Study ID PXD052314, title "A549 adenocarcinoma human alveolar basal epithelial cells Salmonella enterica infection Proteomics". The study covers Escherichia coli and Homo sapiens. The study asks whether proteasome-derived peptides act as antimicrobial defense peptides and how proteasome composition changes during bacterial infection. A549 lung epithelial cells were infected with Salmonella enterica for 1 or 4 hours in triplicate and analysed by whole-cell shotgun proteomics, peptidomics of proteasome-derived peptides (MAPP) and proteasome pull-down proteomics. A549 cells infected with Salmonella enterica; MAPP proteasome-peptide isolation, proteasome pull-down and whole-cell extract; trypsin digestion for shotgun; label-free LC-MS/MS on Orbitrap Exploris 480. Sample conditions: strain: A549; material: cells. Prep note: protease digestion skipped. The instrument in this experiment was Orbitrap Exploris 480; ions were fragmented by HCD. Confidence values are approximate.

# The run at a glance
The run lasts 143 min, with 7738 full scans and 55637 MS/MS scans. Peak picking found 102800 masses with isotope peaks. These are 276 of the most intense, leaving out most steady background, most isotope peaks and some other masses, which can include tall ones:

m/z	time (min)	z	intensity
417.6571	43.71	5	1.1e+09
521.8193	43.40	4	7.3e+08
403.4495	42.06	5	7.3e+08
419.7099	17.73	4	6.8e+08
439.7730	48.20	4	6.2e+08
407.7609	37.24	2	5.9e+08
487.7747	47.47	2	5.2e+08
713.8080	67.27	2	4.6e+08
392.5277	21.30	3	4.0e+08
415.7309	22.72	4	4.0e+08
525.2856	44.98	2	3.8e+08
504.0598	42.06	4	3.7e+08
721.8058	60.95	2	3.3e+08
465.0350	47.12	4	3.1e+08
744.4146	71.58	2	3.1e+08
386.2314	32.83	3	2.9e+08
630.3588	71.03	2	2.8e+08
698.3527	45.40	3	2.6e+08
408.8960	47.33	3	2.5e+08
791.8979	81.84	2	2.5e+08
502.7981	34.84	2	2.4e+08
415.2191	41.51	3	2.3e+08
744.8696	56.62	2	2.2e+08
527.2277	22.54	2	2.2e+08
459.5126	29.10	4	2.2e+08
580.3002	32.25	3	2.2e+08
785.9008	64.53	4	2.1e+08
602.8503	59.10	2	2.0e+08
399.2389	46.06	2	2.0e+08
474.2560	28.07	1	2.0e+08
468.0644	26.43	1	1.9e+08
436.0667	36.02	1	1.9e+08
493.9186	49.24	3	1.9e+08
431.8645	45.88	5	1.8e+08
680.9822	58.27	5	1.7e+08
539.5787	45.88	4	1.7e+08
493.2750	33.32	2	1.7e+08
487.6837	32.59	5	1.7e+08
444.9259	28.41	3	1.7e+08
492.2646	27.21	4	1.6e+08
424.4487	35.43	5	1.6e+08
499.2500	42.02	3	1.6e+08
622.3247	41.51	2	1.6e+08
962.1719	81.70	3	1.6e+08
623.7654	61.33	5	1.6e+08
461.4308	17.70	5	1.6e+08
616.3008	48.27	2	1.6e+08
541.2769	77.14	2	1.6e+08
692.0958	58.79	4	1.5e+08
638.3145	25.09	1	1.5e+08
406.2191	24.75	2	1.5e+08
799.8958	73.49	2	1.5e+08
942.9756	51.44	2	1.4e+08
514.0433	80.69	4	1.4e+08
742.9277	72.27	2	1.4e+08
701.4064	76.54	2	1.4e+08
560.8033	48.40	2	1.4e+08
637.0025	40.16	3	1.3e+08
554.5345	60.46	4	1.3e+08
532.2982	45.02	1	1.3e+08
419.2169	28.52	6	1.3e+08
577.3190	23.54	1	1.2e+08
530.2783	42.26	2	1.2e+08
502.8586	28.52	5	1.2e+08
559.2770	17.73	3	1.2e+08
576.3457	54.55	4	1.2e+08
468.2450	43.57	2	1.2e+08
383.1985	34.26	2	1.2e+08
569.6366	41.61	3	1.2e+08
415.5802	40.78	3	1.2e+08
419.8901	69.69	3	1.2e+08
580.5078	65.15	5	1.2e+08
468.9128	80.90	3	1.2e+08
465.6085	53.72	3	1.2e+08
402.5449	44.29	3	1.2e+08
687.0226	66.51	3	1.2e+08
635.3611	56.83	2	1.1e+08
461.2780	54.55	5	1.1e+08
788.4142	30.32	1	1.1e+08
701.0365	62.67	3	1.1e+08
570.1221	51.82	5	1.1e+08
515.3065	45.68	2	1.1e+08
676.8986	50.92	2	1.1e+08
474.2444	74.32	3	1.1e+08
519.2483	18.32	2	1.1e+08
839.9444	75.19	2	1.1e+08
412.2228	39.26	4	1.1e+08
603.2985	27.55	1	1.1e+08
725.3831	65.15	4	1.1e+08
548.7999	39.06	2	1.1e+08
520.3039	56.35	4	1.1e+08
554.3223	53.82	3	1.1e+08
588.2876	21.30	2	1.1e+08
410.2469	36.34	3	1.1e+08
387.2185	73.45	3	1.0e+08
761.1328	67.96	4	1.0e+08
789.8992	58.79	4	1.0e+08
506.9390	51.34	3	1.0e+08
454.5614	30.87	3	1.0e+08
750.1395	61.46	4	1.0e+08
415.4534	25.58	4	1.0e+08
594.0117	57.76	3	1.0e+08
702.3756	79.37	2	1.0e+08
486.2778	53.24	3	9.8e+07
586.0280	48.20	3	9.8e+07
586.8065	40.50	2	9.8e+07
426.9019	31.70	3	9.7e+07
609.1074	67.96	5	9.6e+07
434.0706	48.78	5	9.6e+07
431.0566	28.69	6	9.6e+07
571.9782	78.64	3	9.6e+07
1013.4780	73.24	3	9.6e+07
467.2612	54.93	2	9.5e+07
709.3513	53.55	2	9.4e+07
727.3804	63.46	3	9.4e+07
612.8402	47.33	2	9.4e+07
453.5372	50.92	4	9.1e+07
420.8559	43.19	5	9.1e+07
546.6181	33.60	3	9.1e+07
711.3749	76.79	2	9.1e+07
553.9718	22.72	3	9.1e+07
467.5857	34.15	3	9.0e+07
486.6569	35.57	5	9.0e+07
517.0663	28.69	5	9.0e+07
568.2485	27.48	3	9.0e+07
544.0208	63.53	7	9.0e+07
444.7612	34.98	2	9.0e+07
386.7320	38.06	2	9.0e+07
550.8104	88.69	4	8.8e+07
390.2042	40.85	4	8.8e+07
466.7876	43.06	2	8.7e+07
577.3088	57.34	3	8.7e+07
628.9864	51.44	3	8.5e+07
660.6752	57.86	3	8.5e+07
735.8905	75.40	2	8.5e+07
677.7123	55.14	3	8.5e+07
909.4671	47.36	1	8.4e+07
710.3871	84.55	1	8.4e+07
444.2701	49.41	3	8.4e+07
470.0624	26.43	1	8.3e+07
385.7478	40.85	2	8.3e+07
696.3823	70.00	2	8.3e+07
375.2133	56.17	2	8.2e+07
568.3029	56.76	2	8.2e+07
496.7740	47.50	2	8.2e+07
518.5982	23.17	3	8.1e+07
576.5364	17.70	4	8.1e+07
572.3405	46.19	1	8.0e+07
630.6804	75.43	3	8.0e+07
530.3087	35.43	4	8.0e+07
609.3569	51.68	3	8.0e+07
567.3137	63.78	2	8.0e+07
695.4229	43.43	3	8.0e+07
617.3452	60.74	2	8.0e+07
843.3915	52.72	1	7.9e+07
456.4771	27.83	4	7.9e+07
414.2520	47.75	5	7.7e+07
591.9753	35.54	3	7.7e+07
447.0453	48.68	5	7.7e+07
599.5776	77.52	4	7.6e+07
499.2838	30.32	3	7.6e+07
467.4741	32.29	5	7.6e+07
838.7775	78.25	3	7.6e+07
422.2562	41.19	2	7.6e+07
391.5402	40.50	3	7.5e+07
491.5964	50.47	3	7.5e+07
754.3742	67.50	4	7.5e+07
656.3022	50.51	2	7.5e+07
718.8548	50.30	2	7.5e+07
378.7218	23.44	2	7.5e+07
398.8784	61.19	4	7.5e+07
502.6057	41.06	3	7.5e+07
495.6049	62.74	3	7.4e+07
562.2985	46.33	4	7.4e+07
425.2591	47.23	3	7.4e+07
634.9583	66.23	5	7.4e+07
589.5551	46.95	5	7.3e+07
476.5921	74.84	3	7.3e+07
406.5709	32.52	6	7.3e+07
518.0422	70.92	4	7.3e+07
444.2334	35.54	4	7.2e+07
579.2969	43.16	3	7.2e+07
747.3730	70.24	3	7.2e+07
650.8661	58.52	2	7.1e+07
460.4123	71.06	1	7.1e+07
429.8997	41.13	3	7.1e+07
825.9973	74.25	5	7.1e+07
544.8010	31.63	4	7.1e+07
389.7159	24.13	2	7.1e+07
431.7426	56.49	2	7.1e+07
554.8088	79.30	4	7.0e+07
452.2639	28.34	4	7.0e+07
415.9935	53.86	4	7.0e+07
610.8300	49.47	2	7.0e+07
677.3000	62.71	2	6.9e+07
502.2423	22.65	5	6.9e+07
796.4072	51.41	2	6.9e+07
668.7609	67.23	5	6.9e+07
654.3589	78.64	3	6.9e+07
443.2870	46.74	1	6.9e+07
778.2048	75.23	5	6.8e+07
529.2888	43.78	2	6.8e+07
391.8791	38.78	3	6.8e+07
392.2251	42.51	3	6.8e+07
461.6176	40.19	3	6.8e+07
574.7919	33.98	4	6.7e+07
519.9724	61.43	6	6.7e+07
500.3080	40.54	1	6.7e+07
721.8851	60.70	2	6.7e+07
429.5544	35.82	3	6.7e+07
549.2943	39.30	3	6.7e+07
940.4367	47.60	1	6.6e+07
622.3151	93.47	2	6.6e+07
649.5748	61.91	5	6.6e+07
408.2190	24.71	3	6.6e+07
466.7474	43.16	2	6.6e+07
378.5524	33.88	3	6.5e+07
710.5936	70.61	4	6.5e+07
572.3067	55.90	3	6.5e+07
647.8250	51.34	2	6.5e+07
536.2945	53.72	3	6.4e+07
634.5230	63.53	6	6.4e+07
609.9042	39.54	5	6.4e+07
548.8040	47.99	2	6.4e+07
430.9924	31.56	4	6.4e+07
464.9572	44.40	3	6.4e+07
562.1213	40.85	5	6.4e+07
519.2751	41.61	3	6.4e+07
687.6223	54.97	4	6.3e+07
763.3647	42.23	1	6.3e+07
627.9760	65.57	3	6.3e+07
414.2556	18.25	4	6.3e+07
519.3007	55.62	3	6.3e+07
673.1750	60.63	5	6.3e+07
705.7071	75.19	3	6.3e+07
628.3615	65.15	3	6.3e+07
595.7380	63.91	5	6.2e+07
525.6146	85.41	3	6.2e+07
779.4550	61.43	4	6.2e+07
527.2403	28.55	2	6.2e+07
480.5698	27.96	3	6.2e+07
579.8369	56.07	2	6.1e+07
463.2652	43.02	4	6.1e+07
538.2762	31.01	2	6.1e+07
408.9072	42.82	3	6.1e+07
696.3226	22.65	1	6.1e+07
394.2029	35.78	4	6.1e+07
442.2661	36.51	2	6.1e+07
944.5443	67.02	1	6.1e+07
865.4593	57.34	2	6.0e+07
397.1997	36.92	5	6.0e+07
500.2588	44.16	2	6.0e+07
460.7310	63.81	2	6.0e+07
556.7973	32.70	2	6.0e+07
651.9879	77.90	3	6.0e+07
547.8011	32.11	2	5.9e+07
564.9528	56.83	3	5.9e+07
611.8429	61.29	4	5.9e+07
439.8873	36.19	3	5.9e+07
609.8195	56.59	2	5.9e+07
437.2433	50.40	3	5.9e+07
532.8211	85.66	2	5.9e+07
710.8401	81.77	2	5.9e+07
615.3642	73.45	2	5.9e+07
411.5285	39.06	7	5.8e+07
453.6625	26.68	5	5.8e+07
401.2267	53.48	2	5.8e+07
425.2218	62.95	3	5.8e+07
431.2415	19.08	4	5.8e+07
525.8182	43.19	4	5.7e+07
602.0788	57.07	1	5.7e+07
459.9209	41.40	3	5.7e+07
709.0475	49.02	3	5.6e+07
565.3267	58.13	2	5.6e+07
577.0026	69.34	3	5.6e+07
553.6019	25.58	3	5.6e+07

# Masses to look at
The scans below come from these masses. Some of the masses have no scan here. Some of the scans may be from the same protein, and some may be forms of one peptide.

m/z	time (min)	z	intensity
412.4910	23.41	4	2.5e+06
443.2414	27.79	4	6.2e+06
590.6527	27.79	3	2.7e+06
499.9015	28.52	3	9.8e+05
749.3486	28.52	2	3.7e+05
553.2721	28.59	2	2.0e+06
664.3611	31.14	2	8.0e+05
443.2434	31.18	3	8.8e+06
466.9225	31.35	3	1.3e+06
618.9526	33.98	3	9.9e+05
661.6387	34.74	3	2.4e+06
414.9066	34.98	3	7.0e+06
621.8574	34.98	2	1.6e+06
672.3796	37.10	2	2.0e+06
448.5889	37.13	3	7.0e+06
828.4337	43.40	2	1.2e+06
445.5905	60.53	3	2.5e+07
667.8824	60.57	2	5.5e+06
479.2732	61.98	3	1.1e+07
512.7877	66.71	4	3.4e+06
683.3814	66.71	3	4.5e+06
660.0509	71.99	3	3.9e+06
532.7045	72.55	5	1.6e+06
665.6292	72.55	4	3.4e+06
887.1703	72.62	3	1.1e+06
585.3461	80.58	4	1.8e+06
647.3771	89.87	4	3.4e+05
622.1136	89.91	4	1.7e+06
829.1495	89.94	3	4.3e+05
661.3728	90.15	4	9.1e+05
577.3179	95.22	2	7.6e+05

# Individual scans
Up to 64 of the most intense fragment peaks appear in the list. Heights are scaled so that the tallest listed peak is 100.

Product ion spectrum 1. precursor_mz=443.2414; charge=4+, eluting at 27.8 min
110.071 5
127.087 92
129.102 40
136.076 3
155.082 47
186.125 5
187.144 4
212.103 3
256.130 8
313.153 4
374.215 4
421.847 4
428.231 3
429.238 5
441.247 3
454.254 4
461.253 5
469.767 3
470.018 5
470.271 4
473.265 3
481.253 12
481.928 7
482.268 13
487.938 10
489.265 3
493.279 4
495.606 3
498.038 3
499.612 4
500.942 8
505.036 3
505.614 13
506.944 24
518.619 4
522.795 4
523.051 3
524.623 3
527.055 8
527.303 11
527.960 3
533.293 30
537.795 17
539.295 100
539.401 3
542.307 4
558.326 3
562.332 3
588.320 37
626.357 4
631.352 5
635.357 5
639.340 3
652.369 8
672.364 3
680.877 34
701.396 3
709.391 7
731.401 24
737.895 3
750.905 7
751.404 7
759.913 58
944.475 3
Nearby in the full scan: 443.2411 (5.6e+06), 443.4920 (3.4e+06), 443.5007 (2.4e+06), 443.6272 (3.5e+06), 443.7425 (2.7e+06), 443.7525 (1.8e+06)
Hits:
#1 GPPGTGKTLCARAVANRT: confident, 99%
From: 26S proteasome regulatory subunit 7 (PSMC2, P35998)
Ions assigned: 631.352 (y6), 481.253 (y9^2), 537.795 (y10^2), 588.320 (y11^2), 652.369 (y12^2), 680.877 (y13^2), 454.254 (y13^3), 731.401 (y14^2), 487.938 (y14^3), 759.913 (y15^2), 506.944 (y15^3), 539.295 (y16^3), 155.082 (b2), 542.307 (y5-H2O), 944.475 (y9-NH3), 672.364 (y13-NH3^2), 750.905 (y15-H2O^2), 751.404 (y15-NH3^2), 127.087 (a2), 186.125 (internal GK), 256.130 (internal PGT), 313.153 (internal PGTG), 441.247 (internal PGTGK)

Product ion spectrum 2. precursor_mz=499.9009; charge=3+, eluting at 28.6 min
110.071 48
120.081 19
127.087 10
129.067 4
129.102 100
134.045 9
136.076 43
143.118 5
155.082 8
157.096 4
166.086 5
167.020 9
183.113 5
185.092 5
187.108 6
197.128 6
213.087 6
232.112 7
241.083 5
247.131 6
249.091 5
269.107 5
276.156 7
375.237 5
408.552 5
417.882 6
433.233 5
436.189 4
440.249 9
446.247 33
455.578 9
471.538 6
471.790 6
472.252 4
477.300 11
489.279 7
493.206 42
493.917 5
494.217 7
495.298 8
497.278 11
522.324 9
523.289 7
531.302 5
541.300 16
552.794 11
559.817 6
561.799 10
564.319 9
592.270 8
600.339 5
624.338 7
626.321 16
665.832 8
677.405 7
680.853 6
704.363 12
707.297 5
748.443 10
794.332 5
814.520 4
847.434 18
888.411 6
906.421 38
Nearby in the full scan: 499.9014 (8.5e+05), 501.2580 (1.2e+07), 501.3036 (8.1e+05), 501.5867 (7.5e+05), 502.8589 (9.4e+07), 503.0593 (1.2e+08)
Hits:
#1 KPDVTYSDVGGCKE: confident, 99%
From: 26S proteasome regulatory subunit 7 (PSMC2, P35998)
Ions assigned: 276.156 (y2), 436.189 (y4), 493.206 (y5), 592.270 (y6), 707.297 (y7), 794.332 (y8), 440.249 (b4), 541.300 (b5), 704.363 (b6), 906.421 (b8), 523.289 (b5-H2O), 888.411 (b8-H2O), 494.217 (p-NH3^3), 136.076 (immonium Y)

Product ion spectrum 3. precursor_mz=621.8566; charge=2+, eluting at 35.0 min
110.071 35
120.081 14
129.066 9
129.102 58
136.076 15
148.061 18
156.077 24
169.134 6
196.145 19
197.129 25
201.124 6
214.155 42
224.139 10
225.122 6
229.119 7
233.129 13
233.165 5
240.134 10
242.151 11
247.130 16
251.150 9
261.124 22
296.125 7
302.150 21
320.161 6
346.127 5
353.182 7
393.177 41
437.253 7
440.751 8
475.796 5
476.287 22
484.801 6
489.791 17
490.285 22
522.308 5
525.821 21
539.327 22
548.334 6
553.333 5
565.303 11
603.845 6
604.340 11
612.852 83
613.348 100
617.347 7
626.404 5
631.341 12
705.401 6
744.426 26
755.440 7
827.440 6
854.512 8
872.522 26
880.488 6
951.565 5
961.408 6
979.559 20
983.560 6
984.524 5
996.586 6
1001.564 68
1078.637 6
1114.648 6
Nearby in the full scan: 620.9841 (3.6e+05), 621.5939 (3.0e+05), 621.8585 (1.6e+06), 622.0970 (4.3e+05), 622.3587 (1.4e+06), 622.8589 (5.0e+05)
Hits:
#1 QIEKLREVVE: confident, 99%
From: 26S proteasome regulatory subunit 7 (PSMC2, P35998)
Ions assigned: 148.061 (y1), 247.130 (y2), 631.341 (y5), 744.426 (y6), 872.522 (y7), 1001.564 (y8), 1114.648 (y9), 242.151 (b2), 996.586 (b8), 548.334 (b9^2), 229.119 (y2-H2O), 854.512 (y7-H2O), 983.560 (y8-H2O), 224.139 (b2-H2O), 225.122 (b2-NH3), 353.182 (b3-H2O), 880.488 (b7-NH3), 440.751 (b7-NH3^2), 979.559 (b8-NH3), 489.791 (b8-H2O^2), 490.285 (b8-NH3^2), 1078.637 (b9-NH3), 539.327 (b9-H2O^2), 214.155 (a2), 612.852 (p-H2O^2), 613.348 (p-NH3^2)

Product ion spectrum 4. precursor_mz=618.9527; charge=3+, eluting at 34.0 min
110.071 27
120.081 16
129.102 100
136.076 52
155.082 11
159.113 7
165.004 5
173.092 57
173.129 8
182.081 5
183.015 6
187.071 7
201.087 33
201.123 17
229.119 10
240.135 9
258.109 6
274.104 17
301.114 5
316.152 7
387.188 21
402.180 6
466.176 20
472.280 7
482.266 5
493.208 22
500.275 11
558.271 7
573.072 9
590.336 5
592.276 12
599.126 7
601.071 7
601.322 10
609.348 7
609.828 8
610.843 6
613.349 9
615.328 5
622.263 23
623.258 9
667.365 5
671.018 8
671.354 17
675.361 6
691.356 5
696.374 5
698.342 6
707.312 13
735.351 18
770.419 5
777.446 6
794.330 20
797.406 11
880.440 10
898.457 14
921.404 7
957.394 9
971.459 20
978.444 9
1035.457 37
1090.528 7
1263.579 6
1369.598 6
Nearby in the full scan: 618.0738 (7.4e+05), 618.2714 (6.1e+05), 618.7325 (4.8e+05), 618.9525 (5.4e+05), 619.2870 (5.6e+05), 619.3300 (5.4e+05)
Compared with scan 2, this peptide measures about 357.16 Da heavier. Recurring here: that scan's y5, y6, y7 and y8. Shifted by that mass: that scan's b4 to 797.406 (b7 here), b5 to 898.457 (b8 here), b8 to 1263.579 (b11 here).
Hits:
#1 VEEKPDVTYSDVGGCKE: confident, 99%
From: 26S proteasome regulatory subunit 7 (PSMC2, P35998)
Ions assigned: 493.208 (y5), 592.276 (y6), 707.312 (y7), 794.330 (y8), 957.394 (y9), 1369.598 (y13), 229.119 (b2), 698.342 (b6), 797.406 (b7), 898.457 (b8), 1263.579 (b11), 880.440 (b8-H2O), 201.123 (a2), 316.152 (internal DVT), 387.188 (internal EEK), 136.076 (immonium Y)

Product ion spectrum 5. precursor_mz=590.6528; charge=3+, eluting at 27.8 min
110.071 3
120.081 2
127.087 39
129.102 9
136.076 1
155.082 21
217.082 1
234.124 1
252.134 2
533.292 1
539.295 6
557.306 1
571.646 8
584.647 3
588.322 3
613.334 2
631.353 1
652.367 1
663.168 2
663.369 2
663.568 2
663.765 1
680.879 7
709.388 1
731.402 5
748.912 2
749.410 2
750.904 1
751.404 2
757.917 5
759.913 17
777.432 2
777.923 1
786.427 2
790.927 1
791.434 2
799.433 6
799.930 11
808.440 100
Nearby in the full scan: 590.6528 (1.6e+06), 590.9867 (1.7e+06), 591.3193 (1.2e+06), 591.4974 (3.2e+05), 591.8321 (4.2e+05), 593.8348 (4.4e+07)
Same neutral mass as scan 1, at another charge and at about the same time. Recurring here: that scan's b2, y6, y11^2, y12^2, y13^2, y14^2, y15^2 and y16^3.
Hits:
#1 GPPGTGKTLCARAVANRT: fairly confident, 90%
From: 26S proteasome regulatory subunit 7 (PSMC2, P35998)
Ions assigned: 631.353 (y6), 588.322 (y11^2), 652.367 (y12^2), 680.879 (y13^2), 731.402 (y14^2), 759.913 (y15^2), 808.440 (y16^2), 539.295 (y16^3), 571.646 (y17^3), 155.082 (b2), 252.134 (b3), 750.904 (y15-H2O^2), 751.404 (y15-NH3^2), 799.433 (y16-H2O^2), 799.930 (y16-NH3^2), 234.124 (b3-H2O), 791.434 (b9-H2O), 127.087 (a2), 584.647 (p-H2O^3)

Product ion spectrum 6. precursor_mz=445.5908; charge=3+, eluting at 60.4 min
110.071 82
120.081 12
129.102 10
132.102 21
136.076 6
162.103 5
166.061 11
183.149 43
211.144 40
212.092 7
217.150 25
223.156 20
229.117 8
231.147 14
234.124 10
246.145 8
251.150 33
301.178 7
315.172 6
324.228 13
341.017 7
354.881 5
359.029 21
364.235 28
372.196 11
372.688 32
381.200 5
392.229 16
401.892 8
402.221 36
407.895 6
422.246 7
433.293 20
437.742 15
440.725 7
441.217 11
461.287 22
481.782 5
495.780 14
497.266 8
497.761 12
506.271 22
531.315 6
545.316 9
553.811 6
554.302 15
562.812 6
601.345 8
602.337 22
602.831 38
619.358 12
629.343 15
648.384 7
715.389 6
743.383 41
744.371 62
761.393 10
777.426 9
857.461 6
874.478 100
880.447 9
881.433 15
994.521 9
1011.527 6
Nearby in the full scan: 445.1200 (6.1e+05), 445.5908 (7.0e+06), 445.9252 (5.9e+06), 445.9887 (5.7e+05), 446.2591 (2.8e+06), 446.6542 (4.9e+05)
Hits:
#1 PLLHPERFVNL: confident, 99%
From: 26S proteasome regulatory subunit 7 (PSMC2, P35998)
Ions assigned: 132.102 (y1), 246.145 (y2), 648.384 (y5), 777.426 (y6), 874.478 (y7), 437.742 (y7^2), 506.271 (y8^2), 562.812 (y9^2), 619.358 (y10^2), 211.144 (b2), 324.228 (b3), 461.287 (b4), 231.147 (b4^2), 422.246 (b7^2), 495.780 (b8^2), 545.316 (b9^2), 602.337 (b10^2), 229.117 (y2-NH3), 497.266 (y8-H2O^2), 497.761 (y8-NH3^2), 553.811 (y9-H2O^2), 554.302 (y9-NH3^2), 183.149 (a2), 433.293 (a4), 223.156 (internal LH-CO), 251.150 (internal LH), 364.235 (internal LLH), 629.343 (internal PERFV), 743.383 (internal PERFVN), 110.071 (immonium H), 120.081 (immonium F)

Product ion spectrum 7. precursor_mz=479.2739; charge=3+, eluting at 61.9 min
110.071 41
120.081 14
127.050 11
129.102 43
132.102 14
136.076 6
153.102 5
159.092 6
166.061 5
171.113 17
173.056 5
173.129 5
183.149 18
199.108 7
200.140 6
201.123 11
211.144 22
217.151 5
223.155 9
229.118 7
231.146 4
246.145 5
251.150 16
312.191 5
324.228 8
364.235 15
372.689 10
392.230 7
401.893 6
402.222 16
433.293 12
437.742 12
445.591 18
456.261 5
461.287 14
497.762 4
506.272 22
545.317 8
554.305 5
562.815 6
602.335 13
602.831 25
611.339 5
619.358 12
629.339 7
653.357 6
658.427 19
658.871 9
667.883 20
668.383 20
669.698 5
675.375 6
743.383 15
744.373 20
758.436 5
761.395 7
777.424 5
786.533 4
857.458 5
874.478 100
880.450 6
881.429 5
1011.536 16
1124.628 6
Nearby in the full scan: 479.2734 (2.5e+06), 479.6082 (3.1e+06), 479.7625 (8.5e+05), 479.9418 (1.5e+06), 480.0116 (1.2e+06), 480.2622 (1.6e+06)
Compared with scan 6, the neutral mass is about 101.05 Da heavier. Shared peaks include scan 6's y1, y2, y6, y7, y7^2, y8^2, y9^2 and y10^2. Moved by the same mass: that scan's b2 to 312.191 (b3 here).
Hits:
#1 TPLLHPERFVNL: confident, 99%
From: 26S proteasome regulatory subunit 7 (PSMC2, P35998)
Ions assigned: 132.102 (y1), 246.145 (y2), 777.424 (y6), 874.478 (y7), 437.742 (y7^2), 1011.536 (y8), 506.272 (y8^2), 1124.628 (y9), 562.815 (y9^2), 619.358 (y10^2), 667.883 (y11^2), 445.591 (y11^3), 199.108 (b2), 312.191 (b3), 229.118 (y2-NH3), 857.458 (y7-NH3), 497.762 (y8-NH3^2), 554.305 (y9-NH3^2), 658.871 (y11-H2O^2), 171.113 (a2), 183.149 (internal PL-CO), 211.144 (internal PL), 223.155 (internal LH-CO), 251.150 (internal LH), 324.228 (internal PLL), 364.235 (internal LLH), 461.287 (internal PLLH), 629.339 (internal PERFV), 743.383 (internal PERFVN), 110.071 (immonium H), 120.081 (immonium F), 668.383 (y11^2 13C)

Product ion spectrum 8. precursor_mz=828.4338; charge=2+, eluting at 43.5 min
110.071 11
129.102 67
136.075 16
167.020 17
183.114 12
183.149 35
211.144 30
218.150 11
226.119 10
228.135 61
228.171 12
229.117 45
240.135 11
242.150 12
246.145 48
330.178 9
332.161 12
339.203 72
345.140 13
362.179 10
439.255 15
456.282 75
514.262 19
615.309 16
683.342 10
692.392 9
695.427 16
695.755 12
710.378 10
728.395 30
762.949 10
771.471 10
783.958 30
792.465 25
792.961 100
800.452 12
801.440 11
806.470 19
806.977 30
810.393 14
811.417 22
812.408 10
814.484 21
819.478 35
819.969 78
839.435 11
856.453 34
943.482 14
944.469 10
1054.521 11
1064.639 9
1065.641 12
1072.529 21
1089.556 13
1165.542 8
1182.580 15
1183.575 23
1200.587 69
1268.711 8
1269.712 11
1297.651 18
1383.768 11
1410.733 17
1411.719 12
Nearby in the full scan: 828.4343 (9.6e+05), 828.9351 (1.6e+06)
Hits:
#1 AADKQTLQSEQPLQV: confident, 99%
From: 26S proteasome regulatory subunit 7 (PSMC2, P35998)
Ions assigned: 246.145 (y2), 456.282 (y4), 514.262 (b5), 615.309 (b6), 728.395 (b7), 856.453 (b8), 943.482 (b9), 1072.529 (b10), 1200.587 (b11), 1410.733 (b13), 228.135 (y2-H2O), 229.117 (y2-NH3), 439.255 (y4-NH3), 710.378 (b7-H2O), 1054.521 (b10-H2O), 1182.580 (b11-H2O), 339.203 (internal QPL), 345.140 (internal QSE)

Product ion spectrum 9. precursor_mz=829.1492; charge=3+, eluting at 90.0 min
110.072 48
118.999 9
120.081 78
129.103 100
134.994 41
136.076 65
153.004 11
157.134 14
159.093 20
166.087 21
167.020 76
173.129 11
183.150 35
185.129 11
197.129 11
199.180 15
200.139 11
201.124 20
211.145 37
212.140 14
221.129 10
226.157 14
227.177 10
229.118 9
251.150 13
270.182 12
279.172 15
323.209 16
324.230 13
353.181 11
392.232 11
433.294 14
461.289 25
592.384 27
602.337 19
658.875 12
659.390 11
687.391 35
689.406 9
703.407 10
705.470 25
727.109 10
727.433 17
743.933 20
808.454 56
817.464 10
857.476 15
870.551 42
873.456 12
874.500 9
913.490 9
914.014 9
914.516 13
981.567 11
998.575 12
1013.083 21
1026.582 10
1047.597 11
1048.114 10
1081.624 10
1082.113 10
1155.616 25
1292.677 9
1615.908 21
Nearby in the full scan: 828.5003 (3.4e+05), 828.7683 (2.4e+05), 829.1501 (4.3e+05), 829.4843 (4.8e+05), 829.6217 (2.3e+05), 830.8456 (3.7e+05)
Against scan 6, the neutral mass is about 1150.68 Da heavier. Recurring here: that scan's b2, b3, b4 and b10^2. Moved by the same mass, divided by the ion's charge: scan 6's y7^2 to 1013.083 (y18^2 here), y8^2 to 1081.624 (y19^2 here).
Hits:
#1 PLLHPERFVNLGIEPPKGVLLF: confident, 99%
From: 26S proteasome regulatory subunit 7 (PSMC2, P35998)
Ions assigned: 166.087 (y1), 279.172 (y2), 870.551 (y8), 1013.083 (y18^2), 1081.624 (y19^2), 211.145 (b2), 324.230 (b3), 461.289 (b4), 687.391 (b6), 602.337 (b10^2), 658.875 (b11^2), 743.933 (b13^2), 1615.908 (b14), 808.454 (b14^2), 1047.597 (b19^2), 183.150 (a2), 433.294 (a4), 659.390 (a6), 270.182 (internal GVL), 323.209 (internal PPK), 592.384 (internal PPKGVL), 110.072 (immonium H), 120.081 (immonium F)

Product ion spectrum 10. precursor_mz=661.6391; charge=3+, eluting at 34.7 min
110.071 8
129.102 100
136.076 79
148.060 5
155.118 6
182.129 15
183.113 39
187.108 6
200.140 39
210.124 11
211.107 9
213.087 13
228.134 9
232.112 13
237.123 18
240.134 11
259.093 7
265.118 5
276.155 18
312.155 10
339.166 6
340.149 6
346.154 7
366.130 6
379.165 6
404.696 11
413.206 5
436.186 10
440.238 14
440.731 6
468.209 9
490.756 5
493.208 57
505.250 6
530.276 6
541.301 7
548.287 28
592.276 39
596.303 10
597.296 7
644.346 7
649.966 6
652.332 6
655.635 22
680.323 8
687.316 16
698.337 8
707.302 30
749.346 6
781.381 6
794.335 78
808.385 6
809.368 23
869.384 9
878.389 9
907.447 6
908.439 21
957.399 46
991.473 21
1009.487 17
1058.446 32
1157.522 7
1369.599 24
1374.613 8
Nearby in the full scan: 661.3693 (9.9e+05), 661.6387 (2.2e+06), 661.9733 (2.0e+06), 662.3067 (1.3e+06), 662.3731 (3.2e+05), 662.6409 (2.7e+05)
Against scan 4, the neutral mass is about 128.06 Da heavier. Shared peaks include scan 4's y5, y6, y7, y8, y9 and y13.
Hits:
#1 QVEEKPDVTYSDVGGCKE: confident, 99%
From: 26S proteasome regulatory subunit 7 (PSMC2, P35998)
Ions assigned: 148.060 (y1), 276.155 (y2), 379.165 (y3), 436.186 (y4), 493.208 (y5), 592.276 (y6), 707.302 (y7), 794.335 (y8), 957.399 (y9), 1058.446 (y10), 1157.522 (y11), 1369.599 (y13), 749.346 (y14^2), 878.389 (y16^2), 228.134 (b2), 869.384 (y16-H2O^2), 210.124 (b2-H2O), 211.107 (b2-NH3), 339.166 (b3-H2O), 340.149 (b3-NH3), 468.209 (b4-H2O), 596.303 (b5-H2O), 808.385 (b7-H2O), 809.368 (b7-NH3), 404.696 (b7-H2O^2), 907.447 (b8-H2O), 908.439 (b8-NH3), 1009.487 (b9-NH3), 505.250 (b9-NH3^2), 1374.613 (b12-NH3), 687.316 (b12-H2O^2), 200.140 (a2), 655.635 (p-H2O^3), 213.087 (internal PD), 232.112 (internal CK), 237.123 (internal TY-CO), 259.093 (internal EE), 265.118 (internal TY), 312.155 (internal PDV), 346.154 (internal GGCK), 366.130 (internal YSD), 413.206 (internal PDVT), 136.076 (immonium Y)

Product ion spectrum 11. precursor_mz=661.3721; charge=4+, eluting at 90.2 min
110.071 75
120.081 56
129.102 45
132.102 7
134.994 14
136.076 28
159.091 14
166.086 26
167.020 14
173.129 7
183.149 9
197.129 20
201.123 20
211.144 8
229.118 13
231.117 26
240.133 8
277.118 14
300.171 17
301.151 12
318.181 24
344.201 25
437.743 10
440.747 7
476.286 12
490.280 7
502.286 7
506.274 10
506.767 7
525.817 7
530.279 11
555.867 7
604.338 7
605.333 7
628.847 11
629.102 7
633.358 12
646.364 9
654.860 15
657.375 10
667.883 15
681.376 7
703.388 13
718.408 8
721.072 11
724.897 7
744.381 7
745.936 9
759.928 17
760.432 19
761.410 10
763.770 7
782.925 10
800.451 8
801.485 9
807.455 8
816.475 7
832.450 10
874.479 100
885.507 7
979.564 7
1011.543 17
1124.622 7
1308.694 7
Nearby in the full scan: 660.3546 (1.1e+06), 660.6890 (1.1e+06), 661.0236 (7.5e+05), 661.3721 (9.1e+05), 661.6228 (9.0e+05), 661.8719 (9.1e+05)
Relative to scan 7, this peptide measures about 1206.66 Da heavier. The peaks in common include that scan's y1, y7, y7^2, y8, y8^2, y9 and y11^2.
Hits:
#1 [Gln->pyro-Glu]-QIEKLREVVETPLLHPERFVNL: confident, 99%
From: 26S proteasome regulatory subunit 7 (PSMC2, P35998)
Ions assigned: 132.102 (y1), 874.479 (y7), 437.743 (y7^2), 1011.543 (y8), 506.274 (y8^2), 1124.622 (y9), 667.883 (y11^2), 718.408 (y12^2), 782.925 (y13^2), 832.450 (y14^2), 721.072 (y18^3), 763.770 (y19^3), 440.747 (b7^2), 979.564 (b8), 490.280 (b8^2), 604.338 (b10^2), 1308.694 (b11), 654.860 (b11^2), 703.388 (b12^2), 759.928 (b13^2), 816.475 (b14^2), 229.118 (y2-NH3), 807.455 (b14-H2O^2), 197.129 (a2), 183.149 (internal PL-CO), 211.144 (internal PL), 110.071 (immonium H), 120.081 (immonium F), 760.432 (b13^2 13C)

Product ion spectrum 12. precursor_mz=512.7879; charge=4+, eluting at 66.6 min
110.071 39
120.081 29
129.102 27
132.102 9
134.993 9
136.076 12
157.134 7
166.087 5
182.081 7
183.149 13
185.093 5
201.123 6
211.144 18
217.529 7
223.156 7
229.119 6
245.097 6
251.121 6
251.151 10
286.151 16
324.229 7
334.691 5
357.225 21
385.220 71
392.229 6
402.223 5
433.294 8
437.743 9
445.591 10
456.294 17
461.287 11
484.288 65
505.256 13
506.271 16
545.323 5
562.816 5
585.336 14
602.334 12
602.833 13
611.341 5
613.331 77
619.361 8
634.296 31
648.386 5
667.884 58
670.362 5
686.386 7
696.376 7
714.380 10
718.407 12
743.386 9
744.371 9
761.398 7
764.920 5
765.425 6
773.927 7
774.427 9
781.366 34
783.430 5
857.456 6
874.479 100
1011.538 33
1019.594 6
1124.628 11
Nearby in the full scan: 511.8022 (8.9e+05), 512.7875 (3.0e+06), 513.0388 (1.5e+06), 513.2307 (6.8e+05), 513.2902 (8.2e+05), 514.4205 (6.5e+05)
Compared with scan 7, this peptide measures about 612.32 Da heavier. Shared peaks include scan 7's y7^2, y8, y8^2, y9, y9^2, y10^2, y11^2 and y11^3.
Hits:
#1 REVVETPLLHPERFVNL: confident, 99%
From: 26S proteasome regulatory subunit 7 (PSMC2, P35998)
Ions assigned: 132.102 (y1), 648.386 (y5), 874.479 (y7), 437.743 (y7^2), 1011.538 (y8), 506.271 (y8^2), 1124.628 (y9), 562.816 (y9^2), 619.361 (y10^2), 667.884 (y11^2), 445.591 (y11^3), 718.407 (y12^2), 286.151 (b2), 385.220 (b3), 484.288 (b4), 613.331 (b5), 714.380 (b6), 392.229 (b10^3), 229.119 (y2-NH3), 857.456 (y7-NH3), 773.927 (y13-H2O^2), 1019.594 (b9-H2O), 357.225 (a3), 456.294 (a4), 585.336 (a5), 686.386 (a6), 183.149 (internal PL-CO), 211.144 (internal PL), 223.156 (internal LH-CO), 251.151 (internal LH), 324.229 (internal PLL), 461.287 (internal PLLH), 743.386 (internal PERFVN), 110.071 (immonium H), 120.081 (immonium F), 774.427 (y13-H2O^2 13C)

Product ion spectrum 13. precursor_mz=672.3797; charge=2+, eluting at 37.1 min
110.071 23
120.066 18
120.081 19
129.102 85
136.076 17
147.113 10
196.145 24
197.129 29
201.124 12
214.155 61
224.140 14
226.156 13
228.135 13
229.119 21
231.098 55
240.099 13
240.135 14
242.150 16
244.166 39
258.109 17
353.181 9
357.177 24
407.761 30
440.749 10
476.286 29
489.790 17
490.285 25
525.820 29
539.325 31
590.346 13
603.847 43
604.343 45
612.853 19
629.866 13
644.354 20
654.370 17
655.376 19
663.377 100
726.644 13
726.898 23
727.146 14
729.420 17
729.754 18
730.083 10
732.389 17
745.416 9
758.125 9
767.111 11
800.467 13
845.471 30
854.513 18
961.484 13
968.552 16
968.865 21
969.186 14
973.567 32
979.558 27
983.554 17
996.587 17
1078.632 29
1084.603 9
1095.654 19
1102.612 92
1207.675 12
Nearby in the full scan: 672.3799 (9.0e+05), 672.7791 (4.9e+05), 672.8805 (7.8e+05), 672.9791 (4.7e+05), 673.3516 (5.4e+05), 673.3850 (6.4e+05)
Relative to scan 3, this peptide measures about 101.05 Da heavier. Shared peaks include scan 3's b2 and b8. Moved by the same mass: that scan's y5 to 732.389 (y6 here), y6 to 845.471 (y7 here), y7 to 973.567 (y8 here), y8 to 1102.612 (y9 here).
Hits:
#1 QIEKLREVVET: confident, 99%
From: 26S proteasome regulatory subunit 7 (PSMC2, P35998)
Ions assigned: 120.066 (y1), 732.389 (y6), 845.471 (y7), 973.567 (y8), 1102.612 (y9), 242.150 (b2), 996.587 (b8), 1095.654 (b9), 612.853 (b10^2), 231.098 (y2-H2O), 1084.603 (y9-H2O), 224.140 (b2-H2O), 353.181 (b3-H2O), 440.749 (b7-NH3^2), 979.558 (b8-NH3), 489.790 (b8-H2O^2), 490.285 (b8-NH3^2), 1078.632 (b9-NH3), 539.325 (b9-H2O^2), 1207.675 (b10-NH3), 603.847 (b10-H2O^2), 604.343 (b10-NH3^2), 214.155 (a2), 663.377 (p-H2O^2), 201.124 (internal EV-CO), 229.119 (internal EV)

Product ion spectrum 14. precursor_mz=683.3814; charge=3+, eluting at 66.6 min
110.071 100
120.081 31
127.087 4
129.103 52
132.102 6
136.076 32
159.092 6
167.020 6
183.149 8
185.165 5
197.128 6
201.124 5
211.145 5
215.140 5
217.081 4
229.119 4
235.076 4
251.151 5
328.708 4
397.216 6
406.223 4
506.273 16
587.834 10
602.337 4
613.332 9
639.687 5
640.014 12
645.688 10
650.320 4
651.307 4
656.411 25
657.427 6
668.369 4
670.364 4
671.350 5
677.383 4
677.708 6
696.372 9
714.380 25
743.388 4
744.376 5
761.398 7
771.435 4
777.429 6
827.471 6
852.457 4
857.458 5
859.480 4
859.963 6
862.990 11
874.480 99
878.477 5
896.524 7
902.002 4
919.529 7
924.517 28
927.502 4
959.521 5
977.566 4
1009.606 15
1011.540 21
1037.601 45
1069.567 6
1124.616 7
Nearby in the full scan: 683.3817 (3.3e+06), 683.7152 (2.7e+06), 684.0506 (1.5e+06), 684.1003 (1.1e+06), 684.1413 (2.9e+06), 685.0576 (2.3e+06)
Same neutral mass as scan 12, at another charge and at about the same time. The peaks in common include scan 12's b5, b6, y1, y7, y8, y8^2 and y9.
Hits:
#1 REVVETPLLHPERFVNL: confident, 99%
From: 26S proteasome regulatory subunit 7 (PSMC2, P35998)
Ions assigned: 132.102 (y1), 777.429 (y6), 874.480 (y7), 1011.540 (y8), 506.273 (y8^2), 1124.616 (y9), 613.332 (b5), 714.380 (b6), 406.223 (b7^2), 924.517 (b8), 1037.601 (b9), 587.834 (b10^2), 902.002 (b15^2), 229.119 (y2-NH3), 857.458 (y7-NH3), 696.372 (b6-H2O), 397.216 (b7-H2O^2), 896.524 (a8), 1009.606 (a9), 677.383 (p-H2O^3), 677.708 (p-NH3^3), 183.149 (internal PL-CO), 211.145 (internal PL), 251.151 (internal LH), 743.388 (internal PERFVN), 110.071 (immonium H), 120.081 (immonium F)

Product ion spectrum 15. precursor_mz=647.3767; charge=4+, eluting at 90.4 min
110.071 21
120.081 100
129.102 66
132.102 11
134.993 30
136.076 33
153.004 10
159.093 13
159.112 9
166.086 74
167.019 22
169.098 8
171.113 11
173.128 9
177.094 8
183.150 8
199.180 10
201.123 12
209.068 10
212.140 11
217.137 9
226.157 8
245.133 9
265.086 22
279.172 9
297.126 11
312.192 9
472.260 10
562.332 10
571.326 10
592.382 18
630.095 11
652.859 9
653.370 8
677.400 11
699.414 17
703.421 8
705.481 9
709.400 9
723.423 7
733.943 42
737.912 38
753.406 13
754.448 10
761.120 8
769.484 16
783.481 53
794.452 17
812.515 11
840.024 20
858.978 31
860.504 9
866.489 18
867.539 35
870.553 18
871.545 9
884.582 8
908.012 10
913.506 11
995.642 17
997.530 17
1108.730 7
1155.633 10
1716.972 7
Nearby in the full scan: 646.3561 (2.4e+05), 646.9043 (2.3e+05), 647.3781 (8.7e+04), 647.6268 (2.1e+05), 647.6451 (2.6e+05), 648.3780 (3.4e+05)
Compared with scan 9, this peptide measures about 101.05 Da heavier. The peaks in common include that scan's y1, y2 and y8. Moved by the same mass, divided by the ion's charge: scan 9's b2 to 312.192 (b3 here), b4 to 562.332 (b5 here), b10^2 to 652.859 (b11^2 here), b11^2 to 709.400 (b12^2 here), b13^2 to 794.452 (b14^2 here).
Hits:
#1 TPLLHPERFVNLGIEPPKGVLLF: fairly confident, 90%
From: 26S proteasome regulatory subunit 7 (PSMC2, P35998)
Ions assigned: 166.086 (y1), 279.172 (y2), 870.553 (y8), 312.192 (b3), 562.332 (b5), 652.859 (b11^2), 709.400 (b12^2), 737.912 (b13^2), 794.452 (b14^2), 858.978 (b15^2), 171.113 (a2), 592.382 (internal PPKGVL), 110.071 (immonium H), 120.081 (immonium F)

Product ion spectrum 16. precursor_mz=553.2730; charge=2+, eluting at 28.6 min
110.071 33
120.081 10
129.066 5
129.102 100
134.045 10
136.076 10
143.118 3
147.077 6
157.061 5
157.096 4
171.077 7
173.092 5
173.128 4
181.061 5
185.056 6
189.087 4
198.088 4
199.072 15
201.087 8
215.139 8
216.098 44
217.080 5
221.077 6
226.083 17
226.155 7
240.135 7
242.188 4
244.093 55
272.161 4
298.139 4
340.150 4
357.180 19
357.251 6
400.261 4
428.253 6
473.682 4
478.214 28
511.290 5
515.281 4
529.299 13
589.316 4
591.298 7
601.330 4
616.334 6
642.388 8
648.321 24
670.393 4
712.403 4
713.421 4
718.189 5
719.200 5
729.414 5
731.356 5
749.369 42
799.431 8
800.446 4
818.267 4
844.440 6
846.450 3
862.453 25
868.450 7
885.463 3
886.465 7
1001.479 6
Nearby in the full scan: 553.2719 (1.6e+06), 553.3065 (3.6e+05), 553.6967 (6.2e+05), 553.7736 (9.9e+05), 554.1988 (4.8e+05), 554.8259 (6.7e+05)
Hits:
#1 NELTGIKESD: confident, 99%
From: 26S proteasome regulatory subunit 7 (PSMC2, P35998)
Ions assigned: 134.045 (y1), 221.077 (y2), 478.214 (y4), 591.298 (y5), 648.321 (y6), 749.369 (y7), 862.453 (y8), 244.093 (b2), 357.180 (b3), 885.463 (b8), 731.356 (y7-H2O), 844.440 (y8-H2O), 226.083 (b2-H2O), 340.150 (b3-NH3), 868.450 (b8-NH3), 216.098 (a2), 215.139 (internal LT), 242.188 (internal IK), 272.161 (internal LTG), 428.253 (internal GIKE)

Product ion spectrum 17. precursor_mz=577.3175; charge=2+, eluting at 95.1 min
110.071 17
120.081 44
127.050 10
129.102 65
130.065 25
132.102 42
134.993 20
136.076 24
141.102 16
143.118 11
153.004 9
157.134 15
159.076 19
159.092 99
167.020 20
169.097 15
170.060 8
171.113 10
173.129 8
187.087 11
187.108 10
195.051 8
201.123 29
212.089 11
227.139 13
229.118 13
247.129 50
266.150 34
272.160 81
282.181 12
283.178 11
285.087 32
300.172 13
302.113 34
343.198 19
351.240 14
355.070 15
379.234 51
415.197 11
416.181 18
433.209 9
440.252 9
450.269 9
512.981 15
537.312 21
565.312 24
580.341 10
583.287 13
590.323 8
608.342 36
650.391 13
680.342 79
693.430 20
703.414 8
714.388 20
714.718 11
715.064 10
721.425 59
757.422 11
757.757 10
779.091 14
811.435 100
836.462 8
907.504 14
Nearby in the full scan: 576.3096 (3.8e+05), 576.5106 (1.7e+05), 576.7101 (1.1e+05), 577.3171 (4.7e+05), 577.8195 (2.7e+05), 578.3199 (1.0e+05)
Hits:
#1 TGLAPPALWDL: confident, 99%
From: 26S proteasome regulatory subunit 7 (PSMC2, P35998)
Ions assigned: 132.102 (y1), 247.129 (y2), 433.209 (y3), 714.388 (y6), 811.435 (y7), 159.076 (b2), 272.160 (b3), 343.198 (b4), 440.252 (b5), 608.342 (b7), 721.425 (b8), 907.504 (b9), 229.118 (y2-H2O), 415.197 (y3-H2O), 703.414 (b8-H2O), 693.430 (a8), 141.102 (internal AP-CO), 143.118 (internal GL-CO), 169.097 (internal AP), 171.113 (internal GL), 266.150 (internal APP), 282.181 (internal LAP), 300.172 (internal LW), 302.113 (internal WD), 379.234 (internal LAPP), 565.312 (internal PPALW), 583.287 (internal PALWD), 680.342 (internal PPALWD), 159.092 (immonium W)

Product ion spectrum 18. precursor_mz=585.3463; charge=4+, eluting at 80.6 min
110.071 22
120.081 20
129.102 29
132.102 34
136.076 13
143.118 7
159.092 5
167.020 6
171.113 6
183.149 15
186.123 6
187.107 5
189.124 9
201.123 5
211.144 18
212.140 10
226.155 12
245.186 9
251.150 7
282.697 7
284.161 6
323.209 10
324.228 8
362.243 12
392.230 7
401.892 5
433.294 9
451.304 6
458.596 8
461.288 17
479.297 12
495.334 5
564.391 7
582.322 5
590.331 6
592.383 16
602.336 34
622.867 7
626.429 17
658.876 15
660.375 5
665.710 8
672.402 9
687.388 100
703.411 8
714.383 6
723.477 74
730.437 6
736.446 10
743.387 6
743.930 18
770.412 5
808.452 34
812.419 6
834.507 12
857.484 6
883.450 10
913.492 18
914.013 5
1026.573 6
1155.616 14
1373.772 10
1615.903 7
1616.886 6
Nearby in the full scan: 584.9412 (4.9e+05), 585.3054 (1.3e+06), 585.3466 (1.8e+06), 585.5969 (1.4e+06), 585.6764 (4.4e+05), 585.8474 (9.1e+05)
Relative to scan 9, the neutral mass is about 147.07 Da lighter. Shared peaks include that scan's b3, b4, b6, b10^2, b11^2, b13^2, b14 and b14^2. Shifted by that mass: that scan's y2 to 132.102 (y1 here), y8 to 723.477 (y7 here).
Hits:
#1 PLLHPERFVNLGIEPPKGVLL: confident, 99%
From: 26S proteasome regulatory subunit 7 (PSMC2, P35998)
Ions assigned: 132.102 (y1), 245.186 (y2), 626.429 (y6), 723.477 (y7), 362.243 (y7^2), 211.144 (b2), 324.228 (b3), 461.288 (b4), 687.388 (b6), 602.336 (b10^2), 401.892 (b10^3), 658.876 (b11^2), 1373.772 (b12), 458.596 (b12^3), 743.930 (b13^2), 1615.903 (b14), 808.452 (b14^2), 665.710 (b18^3), 834.507 (y8-H2O), 183.149 (a2), 433.294 (a4), 143.118 (internal LG-CO), 171.113 (internal LG), 186.123 (internal KG), 226.155 (internal PK), 251.150 (internal LH), 323.209 (internal PPK), 479.297 (internal PPKGV), 592.383 (internal PPKGVL), 743.387 (internal PERFVN), 110.071 (immonium H), 120.081 (immonium F)

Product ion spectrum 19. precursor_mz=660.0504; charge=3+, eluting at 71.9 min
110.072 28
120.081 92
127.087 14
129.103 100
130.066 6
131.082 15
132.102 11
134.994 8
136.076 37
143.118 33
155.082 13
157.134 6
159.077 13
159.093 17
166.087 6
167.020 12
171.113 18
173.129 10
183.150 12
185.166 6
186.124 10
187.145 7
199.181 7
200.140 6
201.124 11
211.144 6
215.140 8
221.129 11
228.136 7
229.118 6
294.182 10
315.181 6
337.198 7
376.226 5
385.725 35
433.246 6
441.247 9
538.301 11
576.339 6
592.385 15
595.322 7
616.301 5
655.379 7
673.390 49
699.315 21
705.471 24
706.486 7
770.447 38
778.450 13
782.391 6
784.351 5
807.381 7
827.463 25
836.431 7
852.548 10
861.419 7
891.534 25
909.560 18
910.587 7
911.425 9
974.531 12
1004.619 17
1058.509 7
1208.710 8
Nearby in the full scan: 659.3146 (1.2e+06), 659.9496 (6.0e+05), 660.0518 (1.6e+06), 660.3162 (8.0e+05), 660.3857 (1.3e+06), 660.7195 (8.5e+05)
Hits:
#1 GIEPPKGVLLFGPPGTGKTL: fairly confident, 90%
From: 26S proteasome regulatory subunit 7 (PSMC2, P35998)
Ions assigned: 132.102 (y1), 576.339 (y6), 673.390 (y7), 337.198 (y7^2), 770.447 (y8), 385.725 (y8^2), 827.463 (y9), 974.531 (y10), 171.113 (b2), 778.450 (b8), 891.534 (b9), 1004.619 (b10), 1208.710 (b12), 215.140 (y2-H2O), 201.124 (y4-NH3^2), 655.379 (y7-H2O), 143.118 (a2), 127.087 (internal GP-CO), 131.082 (internal GT-CO), 155.082 (internal GP), 159.077 (internal GT), 186.124 (internal KG), 441.247 (internal PGTGK), 538.301 (internal PPGTGK), 592.385 (internal PPKGVL), 120.081 (immonium F)

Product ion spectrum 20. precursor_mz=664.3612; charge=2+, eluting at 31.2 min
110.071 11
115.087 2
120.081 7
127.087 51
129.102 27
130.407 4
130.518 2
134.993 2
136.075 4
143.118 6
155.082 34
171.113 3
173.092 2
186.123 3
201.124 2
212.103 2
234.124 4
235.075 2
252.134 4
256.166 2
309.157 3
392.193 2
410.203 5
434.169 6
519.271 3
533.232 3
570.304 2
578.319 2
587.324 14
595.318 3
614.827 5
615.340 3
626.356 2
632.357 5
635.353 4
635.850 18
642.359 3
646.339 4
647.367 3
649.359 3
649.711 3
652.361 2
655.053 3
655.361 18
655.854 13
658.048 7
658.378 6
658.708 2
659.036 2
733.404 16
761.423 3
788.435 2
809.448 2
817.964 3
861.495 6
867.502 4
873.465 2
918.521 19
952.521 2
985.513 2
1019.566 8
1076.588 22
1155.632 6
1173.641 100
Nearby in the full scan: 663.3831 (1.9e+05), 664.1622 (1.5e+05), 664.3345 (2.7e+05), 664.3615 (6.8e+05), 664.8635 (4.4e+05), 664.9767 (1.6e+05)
Compared with scan 5, this peptide measures about 442.23 Da lighter. Shared peaks include scan 5's b2 and b3. Shifted by that mass, divided by the ion's charge: that scan's y16^2 to 587.324 (y12^2 here).
Hits:
#1 GPPGTGKTLCARAV: confident, 99%
From: 26S proteasome regulatory subunit 7 (PSMC2, P35998)
Ions assigned: 519.271 (y5), 632.357 (y6), 733.404 (y7), 861.495 (y8), 918.521 (y9), 1019.566 (y10), 1076.588 (y11), 1173.641 (y12), 587.324 (y12^2), 635.850 (y13^2), 155.082 (b2), 252.134 (b3), 309.157 (b4), 410.203 (b5), 595.318 (b7), 809.448 (b9), 570.304 (b12^2), 171.113 (y2-H2O), 1155.632 (y12-H2O), 578.319 (y12-H2O^2), 234.124 (b3-H2O), 392.193 (b5-H2O), 127.087 (a2), 655.361 (p-H2O^2), 655.854 (p-NH3^2), 186.123 (internal GK)

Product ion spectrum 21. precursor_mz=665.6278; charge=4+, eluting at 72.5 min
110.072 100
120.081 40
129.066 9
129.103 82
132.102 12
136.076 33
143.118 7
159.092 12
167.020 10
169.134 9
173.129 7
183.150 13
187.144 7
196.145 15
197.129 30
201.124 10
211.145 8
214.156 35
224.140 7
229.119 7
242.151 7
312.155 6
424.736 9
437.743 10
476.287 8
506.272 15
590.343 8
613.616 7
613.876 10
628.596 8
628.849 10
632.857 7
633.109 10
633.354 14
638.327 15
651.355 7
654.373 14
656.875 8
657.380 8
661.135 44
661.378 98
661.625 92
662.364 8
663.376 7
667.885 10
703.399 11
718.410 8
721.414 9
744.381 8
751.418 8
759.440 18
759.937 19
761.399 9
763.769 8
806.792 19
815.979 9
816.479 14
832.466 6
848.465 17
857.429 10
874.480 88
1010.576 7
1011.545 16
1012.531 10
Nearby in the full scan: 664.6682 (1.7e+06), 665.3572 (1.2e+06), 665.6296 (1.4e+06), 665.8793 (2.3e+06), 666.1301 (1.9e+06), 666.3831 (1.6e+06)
Against scan 11, the neutral mass is about 17.02 Da heavier. Shared peaks include scan 11's y7, y7^2, y8, y8^2, y11^2, y12^2, y14^2 and y19^3. Moved by the same mass, divided by the ion's charge: that scan's b11^2 to 663.376.
Hits:
#1 QIEKLREVVETPLLHPERFVNL: fairly confident, 90%
From: 26S proteasome regulatory subunit 7 (PSMC2, P35998)
Ions assigned: 132.102 (y1), 874.480 (y7), 437.743 (y7^2), 1011.545 (y8), 506.272 (y8^2), 667.885 (y11^2), 718.410 (y12^2), 832.466 (y14^2), 763.769 (y19^3), 806.792 (y20^3), 242.151 (b2), 663.376 (b11^2), 229.119 (y2-NH3), 224.140 (b2-H2O), 654.373 (b11-H2O^2), 759.440 (b13-H2O^2), 759.937 (b13-NH3^2), 815.979 (b14-H2O^2), 816.479 (b14-NH3^2), 214.156 (a2), 661.135 (p-H2O^4), 661.378 (p-NH3^4), 183.150 (internal PL-CO), 211.145 (internal PL), 110.072 (immonium H), 120.081 (immonium F), 661.625 (p-NH3^4 13C)

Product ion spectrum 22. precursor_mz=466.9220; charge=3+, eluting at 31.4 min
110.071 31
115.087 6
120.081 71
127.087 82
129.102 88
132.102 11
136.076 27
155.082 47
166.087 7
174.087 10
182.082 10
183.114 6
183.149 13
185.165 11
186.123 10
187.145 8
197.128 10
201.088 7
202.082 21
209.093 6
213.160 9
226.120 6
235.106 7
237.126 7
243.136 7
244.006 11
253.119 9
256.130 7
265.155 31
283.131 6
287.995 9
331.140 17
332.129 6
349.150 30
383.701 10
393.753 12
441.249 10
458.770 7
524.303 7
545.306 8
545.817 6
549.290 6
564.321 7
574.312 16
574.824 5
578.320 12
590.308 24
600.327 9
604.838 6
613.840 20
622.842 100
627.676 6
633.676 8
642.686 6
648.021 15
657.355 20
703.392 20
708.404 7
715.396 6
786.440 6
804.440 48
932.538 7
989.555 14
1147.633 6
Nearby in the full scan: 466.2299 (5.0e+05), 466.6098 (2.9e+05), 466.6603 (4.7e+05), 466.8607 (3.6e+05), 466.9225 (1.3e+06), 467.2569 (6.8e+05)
Compared with scan 20, the neutral mass is about 71.04 Da heavier. The peaks in common include scan 20's b2. Moved by the same mass: that scan's y5 to 590.308 (y6 here), y6 to 703.392 (y7 here), y7 to 804.440 (y8 here), y8 to 932.538 (y9 here), y9 to 989.555 (y10 here).
Hits:
#1 GPPGTGKTLCARAVA: confident, 99%
From: 26S proteasome regulatory subunit 7 (PSMC2, P35998)
Ions assigned: 590.308 (y6), 703.392 (y7), 804.440 (y8), 932.538 (y9), 989.555 (y10), 1147.633 (y12), 574.312 (y12^2), 622.842 (y13^2), 155.082 (b2), 613.840 (y13-H2O^2), 127.087 (a2), 256.130 (internal PGT)

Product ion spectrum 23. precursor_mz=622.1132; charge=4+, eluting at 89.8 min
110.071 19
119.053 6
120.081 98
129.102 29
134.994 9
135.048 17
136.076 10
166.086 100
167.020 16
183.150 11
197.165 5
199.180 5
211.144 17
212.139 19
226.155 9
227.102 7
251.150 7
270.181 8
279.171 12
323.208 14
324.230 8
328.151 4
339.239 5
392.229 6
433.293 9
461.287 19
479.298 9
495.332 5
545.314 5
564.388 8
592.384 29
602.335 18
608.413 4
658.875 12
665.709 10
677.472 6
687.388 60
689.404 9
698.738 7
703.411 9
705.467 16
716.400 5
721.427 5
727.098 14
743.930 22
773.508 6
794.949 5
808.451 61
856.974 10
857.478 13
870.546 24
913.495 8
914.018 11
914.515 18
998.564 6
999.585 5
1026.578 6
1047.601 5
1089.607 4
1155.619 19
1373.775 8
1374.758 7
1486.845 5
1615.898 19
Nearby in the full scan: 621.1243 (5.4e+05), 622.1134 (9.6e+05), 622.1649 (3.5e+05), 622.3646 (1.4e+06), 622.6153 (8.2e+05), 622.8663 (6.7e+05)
The same neutral mass as scan 9, in a different charge state and at about the same time. The peaks in common include that scan's b11^2, b13^2, b14, b14^2, b19^2, y1, y2 and y8.
Hits:
#1 PLLHPERFVNLGIEPPKGVLLF: confident, 99%
From: 26S proteasome regulatory subunit 7 (PSMC2, P35998)
Ions assigned: 166.086 (y1), 279.171 (y2), 870.546 (y8), 999.585 (y9), 211.144 (b2), 324.230 (b3), 461.287 (b4), 687.388 (b6), 1089.607 (b9), 545.314 (b9^2), 602.335 (b10^2), 658.875 (b11^2), 1373.775 (b12), 1486.845 (b13), 743.930 (b13^2), 1615.898 (b14), 808.451 (b14^2), 856.974 (b15^2), 665.709 (b18^3), 1047.601 (b19^2), 698.738 (b19^3), 183.150 (a2), 433.293 (a4), 226.155 (internal PK), 227.102 (internal PE), 251.150 (internal LH), 270.181 (internal GVL), 323.208 (internal PPK), 479.298 (internal PPKGV), 495.332 (internal PKGVL), 592.384 (internal PPKGVL), 608.413 (internal PKGVLL), 110.071 (immonium H), 120.081 (immonium F), 857.478 (b15^2 13C)

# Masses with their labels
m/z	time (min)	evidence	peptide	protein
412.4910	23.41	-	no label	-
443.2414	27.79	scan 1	GPPGTGKTLCARAVANRT	PSMC2
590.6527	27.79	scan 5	GPPGTGKTLCARAVANRT	PSMC2
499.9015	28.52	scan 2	KPDVTYSDVGGCKE	PSMC2
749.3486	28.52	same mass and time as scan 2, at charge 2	KPDVTYSDVGGCKE	PSMC2
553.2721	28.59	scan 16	NELTGIKESD	PSMC2
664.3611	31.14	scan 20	GPPGTGKTLCARAV	PSMC2
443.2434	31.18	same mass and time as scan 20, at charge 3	GPPGTGKTLCARAV	PSMC2
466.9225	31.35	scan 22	GPPGTGKTLCARAVA	PSMC2
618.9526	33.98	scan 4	VEEKPDVTYSDVGGCKE	PSMC2
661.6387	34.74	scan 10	QVEEKPDVTYSDVGGCKE	PSMC2
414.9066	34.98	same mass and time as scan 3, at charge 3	QIEKLREVVE	PSMC2
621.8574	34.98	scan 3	QIEKLREVVE	PSMC2
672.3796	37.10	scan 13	QIEKLREVVET	PSMC2
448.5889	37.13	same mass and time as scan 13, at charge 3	QIEKLREVVET	PSMC2
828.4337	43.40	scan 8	AADKQTLQSEQPLQV	PSMC2
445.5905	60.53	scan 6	PLLHPERFVNL	PSMC2
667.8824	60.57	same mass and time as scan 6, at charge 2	PLLHPERFVNL	PSMC2
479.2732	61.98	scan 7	TPLLHPERFVNL	PSMC2
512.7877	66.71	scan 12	REVVETPLLHPERFVNL	PSMC2
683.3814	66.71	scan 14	REVVETPLLHPERFVNL	PSMC2
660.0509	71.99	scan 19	GIEPPKGVLLFGPPGTGKTL	PSMC2
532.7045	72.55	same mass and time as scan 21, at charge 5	QIEKLREVVETPLLHPERFVNL	PSMC2
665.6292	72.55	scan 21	QIEKLREVVETPLLHPERFVNL	PSMC2
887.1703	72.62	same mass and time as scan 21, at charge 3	QIEKLREVVETPLLHPERFVNL	PSMC2
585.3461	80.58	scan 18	PLLHPERFVNLGIEPPKGVLL	PSMC2
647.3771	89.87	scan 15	TPLLHPERFVNLGIEPPKGVLLF	PSMC2
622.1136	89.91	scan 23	PLLHPERFVNLGIEPPKGVLLF	PSMC2
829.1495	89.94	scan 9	PLLHPERFVNLGIEPPKGVLLF	PSMC2
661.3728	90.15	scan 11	[Gln->pyro-Glu]-QIEKLREVVETPLLHPERFVNL	PSMC2
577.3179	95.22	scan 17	TGLAPPALWDL	PSMC2

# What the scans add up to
- Scans 1, 2, 3, 4, 5, 6, 7, 8, 9, 10, 11, 12, 13, 14, 15, 16, 17, 18, 19, 20, 21, 22 and 23: 19 peptides of 26S proteasome regulatory subunit 7 (PSMC2, P35998). These scans cover residues 60-95 and 165-233 of its 433 residues.